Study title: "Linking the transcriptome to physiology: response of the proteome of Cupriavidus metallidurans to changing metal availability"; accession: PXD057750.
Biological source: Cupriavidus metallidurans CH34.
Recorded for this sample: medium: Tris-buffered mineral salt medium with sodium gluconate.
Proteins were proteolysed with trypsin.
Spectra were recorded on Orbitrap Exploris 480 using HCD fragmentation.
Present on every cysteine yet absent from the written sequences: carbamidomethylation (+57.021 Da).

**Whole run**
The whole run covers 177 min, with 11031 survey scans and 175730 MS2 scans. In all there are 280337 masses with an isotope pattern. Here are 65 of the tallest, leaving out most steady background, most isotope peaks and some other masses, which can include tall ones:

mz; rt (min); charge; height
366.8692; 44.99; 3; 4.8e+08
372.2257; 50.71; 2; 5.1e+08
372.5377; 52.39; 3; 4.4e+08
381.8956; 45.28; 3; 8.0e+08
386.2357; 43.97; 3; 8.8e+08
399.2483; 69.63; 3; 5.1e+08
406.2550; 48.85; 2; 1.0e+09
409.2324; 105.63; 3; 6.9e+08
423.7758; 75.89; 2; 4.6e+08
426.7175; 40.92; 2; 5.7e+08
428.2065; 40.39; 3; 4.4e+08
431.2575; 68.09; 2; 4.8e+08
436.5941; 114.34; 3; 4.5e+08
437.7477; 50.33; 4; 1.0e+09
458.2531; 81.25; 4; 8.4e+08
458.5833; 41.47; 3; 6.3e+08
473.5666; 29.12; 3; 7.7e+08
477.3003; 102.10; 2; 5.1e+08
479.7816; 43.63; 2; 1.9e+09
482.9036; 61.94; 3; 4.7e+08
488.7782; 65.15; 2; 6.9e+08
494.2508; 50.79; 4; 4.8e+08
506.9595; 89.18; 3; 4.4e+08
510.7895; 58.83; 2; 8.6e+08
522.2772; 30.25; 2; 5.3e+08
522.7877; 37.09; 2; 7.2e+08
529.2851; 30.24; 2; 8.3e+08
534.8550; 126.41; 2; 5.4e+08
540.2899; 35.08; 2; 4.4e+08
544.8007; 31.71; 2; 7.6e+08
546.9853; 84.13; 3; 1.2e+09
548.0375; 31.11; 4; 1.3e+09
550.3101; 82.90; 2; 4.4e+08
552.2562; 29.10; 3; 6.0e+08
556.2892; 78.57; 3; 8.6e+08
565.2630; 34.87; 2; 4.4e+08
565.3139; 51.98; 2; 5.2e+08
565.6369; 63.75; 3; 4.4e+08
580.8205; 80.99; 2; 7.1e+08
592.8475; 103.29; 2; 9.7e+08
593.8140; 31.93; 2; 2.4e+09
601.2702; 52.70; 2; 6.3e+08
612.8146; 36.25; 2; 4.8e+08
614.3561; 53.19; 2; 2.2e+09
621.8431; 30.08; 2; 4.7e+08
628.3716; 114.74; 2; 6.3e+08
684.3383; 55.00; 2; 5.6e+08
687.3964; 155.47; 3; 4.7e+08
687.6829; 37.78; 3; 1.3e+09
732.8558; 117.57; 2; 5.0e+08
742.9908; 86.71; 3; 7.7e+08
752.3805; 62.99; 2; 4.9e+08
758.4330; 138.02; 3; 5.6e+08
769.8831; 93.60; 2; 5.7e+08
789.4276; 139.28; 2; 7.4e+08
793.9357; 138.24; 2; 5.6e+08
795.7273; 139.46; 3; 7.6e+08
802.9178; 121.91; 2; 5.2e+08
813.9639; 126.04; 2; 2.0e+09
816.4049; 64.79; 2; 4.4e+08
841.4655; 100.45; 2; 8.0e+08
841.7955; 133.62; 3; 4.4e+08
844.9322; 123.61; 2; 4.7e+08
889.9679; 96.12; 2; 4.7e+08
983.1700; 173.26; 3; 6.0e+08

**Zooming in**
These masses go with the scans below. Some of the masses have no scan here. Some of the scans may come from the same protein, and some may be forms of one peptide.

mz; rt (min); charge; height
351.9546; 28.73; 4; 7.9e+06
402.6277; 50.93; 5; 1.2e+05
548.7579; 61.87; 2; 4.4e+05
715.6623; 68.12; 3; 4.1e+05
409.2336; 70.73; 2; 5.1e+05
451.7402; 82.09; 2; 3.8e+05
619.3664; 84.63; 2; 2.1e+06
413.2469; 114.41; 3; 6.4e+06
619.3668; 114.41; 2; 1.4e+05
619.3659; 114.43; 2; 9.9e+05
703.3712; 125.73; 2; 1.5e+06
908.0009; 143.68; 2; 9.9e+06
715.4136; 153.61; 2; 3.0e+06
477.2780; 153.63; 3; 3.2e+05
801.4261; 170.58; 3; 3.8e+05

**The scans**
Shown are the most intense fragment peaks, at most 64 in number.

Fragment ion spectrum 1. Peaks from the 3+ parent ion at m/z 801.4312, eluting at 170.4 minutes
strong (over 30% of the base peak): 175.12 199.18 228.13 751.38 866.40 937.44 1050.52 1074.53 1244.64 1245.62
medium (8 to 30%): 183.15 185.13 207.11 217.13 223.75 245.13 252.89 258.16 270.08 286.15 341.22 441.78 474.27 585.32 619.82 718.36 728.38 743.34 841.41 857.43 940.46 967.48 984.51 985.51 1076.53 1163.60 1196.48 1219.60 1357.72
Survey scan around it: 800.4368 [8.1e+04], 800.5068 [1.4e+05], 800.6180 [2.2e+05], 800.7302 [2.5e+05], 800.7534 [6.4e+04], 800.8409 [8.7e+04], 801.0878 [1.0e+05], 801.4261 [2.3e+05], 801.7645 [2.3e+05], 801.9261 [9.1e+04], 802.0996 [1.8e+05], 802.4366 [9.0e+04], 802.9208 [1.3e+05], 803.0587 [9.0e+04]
What each peak is: y1 at 175.12, y4 at 474.27, y6 at 751.38, y7 at 866.40, y8 at 937.44, y9 at 1050.52, y10 at 1163.60, b3 at 341.22, b9 at 984.51, y2-18 at 286.15, b9-17 at 967.48, a2 at 199.18, internal IA at 185.13, internal LN at 228.13, b9 isotope at 985.51
First choice: LLNWITDAGIAALIADNYAVER
Assignment confidence: probable, 90%
Source protein: Cyclase family protein (Rmet_1641, Q1LMV2)

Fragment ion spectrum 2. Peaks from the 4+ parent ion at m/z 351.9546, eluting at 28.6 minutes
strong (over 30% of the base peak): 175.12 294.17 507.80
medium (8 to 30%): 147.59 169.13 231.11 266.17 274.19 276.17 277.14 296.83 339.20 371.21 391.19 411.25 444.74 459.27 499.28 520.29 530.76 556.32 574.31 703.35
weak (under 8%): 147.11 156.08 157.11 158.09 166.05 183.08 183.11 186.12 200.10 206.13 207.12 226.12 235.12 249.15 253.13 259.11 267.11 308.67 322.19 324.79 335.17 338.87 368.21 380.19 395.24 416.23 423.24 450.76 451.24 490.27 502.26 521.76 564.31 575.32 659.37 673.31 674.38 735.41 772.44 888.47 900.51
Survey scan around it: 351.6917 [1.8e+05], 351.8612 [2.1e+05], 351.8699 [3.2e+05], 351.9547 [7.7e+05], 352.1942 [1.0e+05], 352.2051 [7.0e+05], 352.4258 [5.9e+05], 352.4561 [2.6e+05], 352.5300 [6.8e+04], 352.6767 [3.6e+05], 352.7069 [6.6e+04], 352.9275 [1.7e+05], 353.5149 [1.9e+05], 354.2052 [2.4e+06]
What each peak is: y1 at 175.12, y2 at 322.19, y3 at 423.24, y4 at 520.29, y6^2+ at 395.24, y7^2+ at 459.27, y8^2+ at 507.80, y8^3+ at 338.87, y9^2+ at 556.32, y9^3+ at 371.21, b2 at 294.17, b2^2+ at 147.59, b5^2+ at 308.67, y1-18 at 157.11, y1-17 at 158.09, y5-17 at 659.37, y6-17 at 772.44, y7-17 at 900.51, y7-17^2+ at 450.76, y8-17^2+ at 499.28, b2-17 at 277.14, a2 at 266.17, internal HP-28 at 207.12, internal PQ at 226.12, internal HP at 235.12, internal PQL at 339.20
First choice: RHPPQLRPTFR
Assignment confidence: confident, 99%
Source protein: Cyclase family protein (Rmet_1641, Q1LMV2)

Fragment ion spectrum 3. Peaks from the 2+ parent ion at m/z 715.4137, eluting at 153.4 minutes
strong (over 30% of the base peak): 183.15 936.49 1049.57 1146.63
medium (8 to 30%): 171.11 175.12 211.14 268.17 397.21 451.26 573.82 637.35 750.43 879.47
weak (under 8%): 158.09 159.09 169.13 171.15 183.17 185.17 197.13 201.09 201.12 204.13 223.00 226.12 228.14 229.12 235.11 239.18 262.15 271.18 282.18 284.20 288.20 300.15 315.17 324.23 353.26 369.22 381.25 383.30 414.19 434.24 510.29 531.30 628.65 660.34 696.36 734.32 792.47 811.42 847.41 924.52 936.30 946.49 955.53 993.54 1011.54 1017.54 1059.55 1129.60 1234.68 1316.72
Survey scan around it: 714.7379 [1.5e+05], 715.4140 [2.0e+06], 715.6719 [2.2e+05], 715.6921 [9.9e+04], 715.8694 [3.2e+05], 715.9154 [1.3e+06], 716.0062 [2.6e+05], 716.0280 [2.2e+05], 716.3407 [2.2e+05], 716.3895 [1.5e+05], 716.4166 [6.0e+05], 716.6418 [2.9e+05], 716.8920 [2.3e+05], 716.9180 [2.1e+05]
What each peak is: y1 at 175.12, y2 at 288.20, y3 at 451.26, y4 at 637.35, y5 at 750.43, y6 at 879.47, y7 at 936.49, y8 at 1049.57, y9 at 1146.63, y9^2+ at 573.82, y11 at 1316.72, b2 at 171.11, b3 at 284.20, b4 at 381.25, y1-17 at 158.09, y2-17 at 271.18, y3-17 at 434.24, y9-17 at 1129.60, internal LP-28 at 183.15, internal LP at 211.14, internal GLP at 268.17, internal LGE at 300.15, internal LPL at 324.23, internal PLGE at 397.21, internal PLGEL at 510.29, immonium W at 159.09
First choice: LGLPLGELWYLR
Assignment confidence: confident, 99%
Source protein: Cyclase family protein (Rmet_1641, Q1LMV2)

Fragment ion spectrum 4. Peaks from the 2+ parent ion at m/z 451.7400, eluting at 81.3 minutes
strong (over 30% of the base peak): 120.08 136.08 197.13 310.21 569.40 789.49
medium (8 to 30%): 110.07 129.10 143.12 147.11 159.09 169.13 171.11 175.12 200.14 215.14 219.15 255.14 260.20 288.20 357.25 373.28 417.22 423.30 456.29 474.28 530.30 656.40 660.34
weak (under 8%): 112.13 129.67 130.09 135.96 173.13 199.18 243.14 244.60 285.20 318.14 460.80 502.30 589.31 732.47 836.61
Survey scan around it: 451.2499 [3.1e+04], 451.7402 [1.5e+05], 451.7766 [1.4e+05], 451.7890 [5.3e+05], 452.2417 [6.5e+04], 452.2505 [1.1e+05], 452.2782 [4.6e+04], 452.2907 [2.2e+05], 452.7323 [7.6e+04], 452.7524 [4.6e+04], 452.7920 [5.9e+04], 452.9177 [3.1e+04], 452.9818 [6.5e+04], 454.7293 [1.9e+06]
What each peak is: y1 at 175.12, y2 at 288.20, y3 at 474.28, y4 at 589.31, y5 at 660.34, b2 at 243.14, a2 at 215.14, immonium W at 159.09
First choice: ELADWLR
Assignment confidence: confident, 98%
Source protein: Cyclase family protein (Rmet_1641, Q1LMV2)
Apparently also in the isolation window: IGYPVLLK (2+), giving y1 at 147.11, b2 at 171.11, y2 at 260.20, y3 at 373.28, b5 at 530.30, y5 at 569.40, y7 at 789.49

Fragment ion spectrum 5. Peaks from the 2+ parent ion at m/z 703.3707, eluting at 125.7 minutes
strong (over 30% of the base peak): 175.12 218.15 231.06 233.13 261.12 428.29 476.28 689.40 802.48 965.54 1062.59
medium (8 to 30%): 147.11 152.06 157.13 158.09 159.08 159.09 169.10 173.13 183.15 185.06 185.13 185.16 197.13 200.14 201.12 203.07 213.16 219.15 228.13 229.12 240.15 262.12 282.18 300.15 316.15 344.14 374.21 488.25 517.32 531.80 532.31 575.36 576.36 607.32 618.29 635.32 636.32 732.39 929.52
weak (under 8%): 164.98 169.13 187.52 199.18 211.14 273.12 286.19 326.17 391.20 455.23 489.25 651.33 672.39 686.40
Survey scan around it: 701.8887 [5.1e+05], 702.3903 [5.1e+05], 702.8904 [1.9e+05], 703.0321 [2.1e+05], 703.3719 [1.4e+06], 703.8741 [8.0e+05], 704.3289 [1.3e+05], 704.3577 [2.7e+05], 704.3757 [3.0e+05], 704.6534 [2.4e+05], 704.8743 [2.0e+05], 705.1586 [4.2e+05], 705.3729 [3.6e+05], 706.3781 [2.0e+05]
What each peak is: y1 at 147.11, y2 at 218.15, y4 at 428.29, y5 at 575.36, y6 at 689.40, y7 at 802.48, y8 at 965.54, y9 at 1062.59, y9^2+ at 531.80, b2 at 231.06, b3 at 344.14, y2-18 at 200.14, y2-17 at 201.12, a2 at 203.07, a3 at 316.15, internal PLA at 282.18, internal DIP at 326.17, internal IPY at 374.21, internal YLN at 391.20, internal PYLN at 488.25, internal PYLNF at 635.32
First choice: DDIPYLNFPLAK
Assignment confidence: confident, 99%
Source protein: Cyclase family protein (Rmet_1641, Q1LMV2)

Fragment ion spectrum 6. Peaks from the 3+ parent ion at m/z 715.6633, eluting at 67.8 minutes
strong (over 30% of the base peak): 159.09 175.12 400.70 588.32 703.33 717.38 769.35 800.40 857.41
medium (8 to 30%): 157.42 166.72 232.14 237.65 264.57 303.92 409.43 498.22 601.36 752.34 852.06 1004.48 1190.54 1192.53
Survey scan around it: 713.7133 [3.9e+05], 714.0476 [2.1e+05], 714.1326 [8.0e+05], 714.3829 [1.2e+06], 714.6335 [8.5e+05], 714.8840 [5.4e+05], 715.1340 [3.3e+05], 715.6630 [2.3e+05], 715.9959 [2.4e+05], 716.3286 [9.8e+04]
What each peak is: y1 at 175.12, y2 at 232.14, y5 at 588.32, y6 at 703.33, y7 at 800.40, y7^2+ at 400.70, y8 at 857.41, y9 at 1004.48, y11 at 1190.54, b7 at 769.35, b7-17 at 752.34, b9-17^2+ at 498.22, immonium W at 159.09
First choice: QRPEGSNWGEFGPDDQLGR
Assignment confidence: confident, 99%
Source protein: Cyclase family protein (Rmet_1641, Q1LMV2)

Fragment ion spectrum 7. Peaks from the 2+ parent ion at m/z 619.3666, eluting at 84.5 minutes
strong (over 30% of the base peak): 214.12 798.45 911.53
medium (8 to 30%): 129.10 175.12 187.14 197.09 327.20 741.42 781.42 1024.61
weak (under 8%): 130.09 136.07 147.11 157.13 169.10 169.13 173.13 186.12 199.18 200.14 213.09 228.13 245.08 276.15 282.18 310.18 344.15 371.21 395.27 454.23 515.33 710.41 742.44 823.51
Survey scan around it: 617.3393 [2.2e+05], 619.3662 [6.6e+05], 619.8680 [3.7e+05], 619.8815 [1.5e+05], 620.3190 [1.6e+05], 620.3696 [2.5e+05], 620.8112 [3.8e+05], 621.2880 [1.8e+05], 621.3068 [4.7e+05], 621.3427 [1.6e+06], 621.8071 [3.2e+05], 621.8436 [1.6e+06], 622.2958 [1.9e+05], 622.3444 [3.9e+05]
What each peak is: y1 at 175.12, y4 at 515.33, y6 at 741.42, y6^2+ at 371.21, y7 at 798.45, y8 at 911.53, y9 at 1024.61, b2 at 214.12, b3 at 327.20, y7-17 at 781.42, b2-17 at 197.09, b3-17 at 310.18, a2 at 186.12, internal NL-28 at 200.14, internal NL at 228.13
First choice: VNLIGPEQVIR
Assignment confidence: confident, 99%
Source protein: Cyclase family protein (Rmet_1641, Q1LMV2)

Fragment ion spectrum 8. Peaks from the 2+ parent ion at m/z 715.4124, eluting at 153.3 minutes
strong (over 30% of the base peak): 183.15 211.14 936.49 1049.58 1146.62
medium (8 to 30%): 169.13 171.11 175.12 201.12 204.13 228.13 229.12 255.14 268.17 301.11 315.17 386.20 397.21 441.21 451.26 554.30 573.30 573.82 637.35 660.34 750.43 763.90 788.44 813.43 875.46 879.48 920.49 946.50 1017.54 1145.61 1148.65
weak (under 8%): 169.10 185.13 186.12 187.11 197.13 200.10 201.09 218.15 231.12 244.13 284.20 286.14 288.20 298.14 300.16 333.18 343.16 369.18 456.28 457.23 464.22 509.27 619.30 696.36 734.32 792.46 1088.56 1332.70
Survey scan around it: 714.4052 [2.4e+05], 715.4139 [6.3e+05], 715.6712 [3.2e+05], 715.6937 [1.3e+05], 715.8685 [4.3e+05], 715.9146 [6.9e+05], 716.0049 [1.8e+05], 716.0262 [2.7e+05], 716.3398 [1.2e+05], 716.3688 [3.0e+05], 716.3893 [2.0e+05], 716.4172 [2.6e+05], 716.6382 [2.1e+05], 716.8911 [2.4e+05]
The same precursor as scan 3 and at about the same time. Recurring here: scan 3's y3, y4, y5, y6, y7, y8, y9 and y9^2+.
What each peak is: y1 at 175.12, y2 at 288.20, y3 at 451.26, y4 at 637.35, y5 at 750.43, y6 at 879.48, y7 at 936.49, y8 at 1049.58, y9 at 1146.62, y9^2+ at 573.82, b2 at 171.11, b3 at 284.20, internal GLP at 268.17, internal LGE at 300.16, internal PLGE at 397.21
First choice: LGLPLGELWYLR
Assignment confidence: confident, 99%
Source protein: Cyclase family protein (Rmet_1641, Q1LMV2)

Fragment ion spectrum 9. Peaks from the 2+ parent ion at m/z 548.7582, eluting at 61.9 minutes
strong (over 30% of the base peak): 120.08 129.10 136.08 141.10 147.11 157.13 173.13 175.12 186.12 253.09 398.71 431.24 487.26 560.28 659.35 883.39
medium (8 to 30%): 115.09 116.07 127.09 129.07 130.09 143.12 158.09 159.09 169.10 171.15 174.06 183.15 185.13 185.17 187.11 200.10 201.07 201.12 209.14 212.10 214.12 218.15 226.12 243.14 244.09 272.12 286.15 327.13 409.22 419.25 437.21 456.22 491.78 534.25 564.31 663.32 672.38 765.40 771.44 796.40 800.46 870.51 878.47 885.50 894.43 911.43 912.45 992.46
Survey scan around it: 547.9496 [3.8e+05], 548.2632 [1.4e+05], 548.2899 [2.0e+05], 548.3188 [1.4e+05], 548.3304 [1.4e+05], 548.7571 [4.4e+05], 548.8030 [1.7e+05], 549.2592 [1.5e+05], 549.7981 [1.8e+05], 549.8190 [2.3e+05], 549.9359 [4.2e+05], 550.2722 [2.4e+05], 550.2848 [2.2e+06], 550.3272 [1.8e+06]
What each peak is: y1 at 175.12, y3 at 419.25, y5 at 663.32, y7 at 883.39, b2 at 214.12, y1-17 at 158.09, a2 at 186.12, immonium Y at 136.08
First choice: NVGYEDLMR
Assignment confidence: probable, 90%
Source protein: Cyclase family protein (Rmet_1641, Q1LMV2)

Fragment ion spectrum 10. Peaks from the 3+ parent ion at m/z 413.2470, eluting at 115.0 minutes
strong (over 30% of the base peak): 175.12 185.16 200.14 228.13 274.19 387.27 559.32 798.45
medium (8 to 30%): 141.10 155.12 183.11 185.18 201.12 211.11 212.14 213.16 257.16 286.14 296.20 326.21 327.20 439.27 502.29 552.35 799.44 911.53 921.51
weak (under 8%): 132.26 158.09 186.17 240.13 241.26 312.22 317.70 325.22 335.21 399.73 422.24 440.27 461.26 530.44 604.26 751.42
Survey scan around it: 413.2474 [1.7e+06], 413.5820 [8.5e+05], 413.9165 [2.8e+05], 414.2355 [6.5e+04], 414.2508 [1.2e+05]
The same neutral mass as scan 7, in a different charge state, but 31 min later. Shared peaks include scan 7's b3, y1, y7 and y8.
What each peak is: y1 at 175.12, y3 at 387.27, y7 at 798.45, y7^2+ at 399.73, y8 at 911.53, b3 at 327.20, y1-17 at 158.09
First choice: VNLIGPEQVIR
Assignment confidence: probable, 85%
Source protein: Cyclase family protein (Rmet_1641, Q1LMV2)

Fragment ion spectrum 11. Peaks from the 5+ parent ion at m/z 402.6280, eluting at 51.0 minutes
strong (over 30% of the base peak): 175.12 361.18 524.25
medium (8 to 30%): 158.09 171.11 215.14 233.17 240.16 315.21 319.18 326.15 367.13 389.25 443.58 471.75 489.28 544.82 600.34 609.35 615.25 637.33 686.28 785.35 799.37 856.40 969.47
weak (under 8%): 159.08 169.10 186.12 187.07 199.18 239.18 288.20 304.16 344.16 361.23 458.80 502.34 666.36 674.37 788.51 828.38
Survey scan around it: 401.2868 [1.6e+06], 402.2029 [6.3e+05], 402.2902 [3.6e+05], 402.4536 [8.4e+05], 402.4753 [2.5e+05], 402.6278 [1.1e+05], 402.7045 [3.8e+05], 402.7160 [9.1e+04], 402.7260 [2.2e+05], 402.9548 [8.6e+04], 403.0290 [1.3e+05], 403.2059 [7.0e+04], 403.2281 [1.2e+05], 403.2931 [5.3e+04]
What each peak is: none
First choice: unknown

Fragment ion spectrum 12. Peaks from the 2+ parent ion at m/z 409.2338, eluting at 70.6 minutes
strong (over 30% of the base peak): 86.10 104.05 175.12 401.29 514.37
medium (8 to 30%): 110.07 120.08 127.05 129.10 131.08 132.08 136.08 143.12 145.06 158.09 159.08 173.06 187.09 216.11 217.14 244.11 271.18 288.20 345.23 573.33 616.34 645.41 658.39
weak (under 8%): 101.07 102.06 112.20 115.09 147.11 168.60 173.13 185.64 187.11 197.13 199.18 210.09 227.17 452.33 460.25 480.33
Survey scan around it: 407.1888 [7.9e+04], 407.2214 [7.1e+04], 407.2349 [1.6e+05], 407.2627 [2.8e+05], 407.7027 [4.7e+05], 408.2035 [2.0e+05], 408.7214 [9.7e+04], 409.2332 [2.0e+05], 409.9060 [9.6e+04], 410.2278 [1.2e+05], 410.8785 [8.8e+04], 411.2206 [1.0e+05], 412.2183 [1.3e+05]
What each peak is: y1 at 175.12, y2 at 288.20, y3 at 401.29, y4 at 514.37, y5 at 645.41, b2 at 173.06, y1-17 at 158.09, y2-17 at 271.18, a2 at 145.06, internal LL-28 at 199.18, internal LL at 227.17, immonium L/I at 86.10, immonium M at 104.05
First choice: GDMLLLR
Assignment confidence: confident, 99%
Source protein: Cyclase family protein (Rmet_1641, Q1LMV2)

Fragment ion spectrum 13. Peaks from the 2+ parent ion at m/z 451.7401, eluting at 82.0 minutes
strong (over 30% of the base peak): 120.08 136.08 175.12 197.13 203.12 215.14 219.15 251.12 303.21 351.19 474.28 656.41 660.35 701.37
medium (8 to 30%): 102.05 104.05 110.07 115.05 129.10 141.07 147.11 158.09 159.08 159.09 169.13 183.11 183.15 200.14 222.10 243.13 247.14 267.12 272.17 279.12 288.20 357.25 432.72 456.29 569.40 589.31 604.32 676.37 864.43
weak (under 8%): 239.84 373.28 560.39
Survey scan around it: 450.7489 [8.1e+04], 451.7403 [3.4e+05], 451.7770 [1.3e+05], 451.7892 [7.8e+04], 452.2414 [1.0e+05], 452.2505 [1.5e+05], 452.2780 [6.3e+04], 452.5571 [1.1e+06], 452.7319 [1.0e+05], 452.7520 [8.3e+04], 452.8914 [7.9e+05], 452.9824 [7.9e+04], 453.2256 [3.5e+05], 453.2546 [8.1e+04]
The same precursor as scan 4. Shared peaks include that scan's b2, y1, y2, y3, y4 and y5.
What each peak is: y1 at 175.12, y2 at 288.20, y3 at 474.28, y4 at 589.31, y5 at 660.35, b2 at 243.13, y1-17 at 158.09, a1 at 102.05, a2 at 215.14, immonium W at 159.09
First choice: ELADWLR
Assignment confidence: confident, 99%
Source protein: Cyclase family protein (Rmet_1641, Q1LMV2)

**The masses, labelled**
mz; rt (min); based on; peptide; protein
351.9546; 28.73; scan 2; RHPPQLRPTFR; Cyclase family protein (Q1LMV2)
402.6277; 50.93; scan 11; no label; -
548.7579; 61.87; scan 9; NVGYEDLMR; Cyclase family protein (Q1LMV2)
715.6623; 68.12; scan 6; QRPEGSNWGEFGPDDQLGR; Cyclase family protein (Q1LMV2)
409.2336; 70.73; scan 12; GDMLLLR; Cyclase family protein (Q1LMV2)
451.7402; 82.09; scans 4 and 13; ELADWLR; Cyclase family protein (Q1LMV2)
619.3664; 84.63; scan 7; VNLIGPEQVIR; Cyclase family protein (Q1LMV2)
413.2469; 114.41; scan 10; VNLIGPEQVIR; Cyclase family protein (Q1LMV2)
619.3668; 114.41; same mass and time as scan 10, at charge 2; VNLIGPEQVIR; Cyclase family protein (Q1LMV2)
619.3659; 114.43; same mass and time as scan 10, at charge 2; VNLIGPEQVIR; Cyclase family protein (Q1LMV2)
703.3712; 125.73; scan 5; DDIPYLNFPLAK; Cyclase family protein (Q1LMV2)
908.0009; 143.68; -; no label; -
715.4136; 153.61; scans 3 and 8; LGLPLGELWYLR; Cyclase family protein (Q1LMV2)
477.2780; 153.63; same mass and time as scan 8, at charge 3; LGLPLGELWYLR; Cyclase family protein (Q1LMV2)
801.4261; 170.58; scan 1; LLNWITDAGIAALIADNYAVER; Cyclase family protein (Q1LMV2)

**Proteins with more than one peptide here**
- Scans 1, 2, 3, 4, 5, 6, 7, 8, 9, 10, 12 and 13: 9 peptides of Cyclase family protein (Rmet_1641, Q1LMV2). These scans cover residues 5-34, 63-85, 198-206, 218-224, 257-278 and 304-322 of its 352 residues.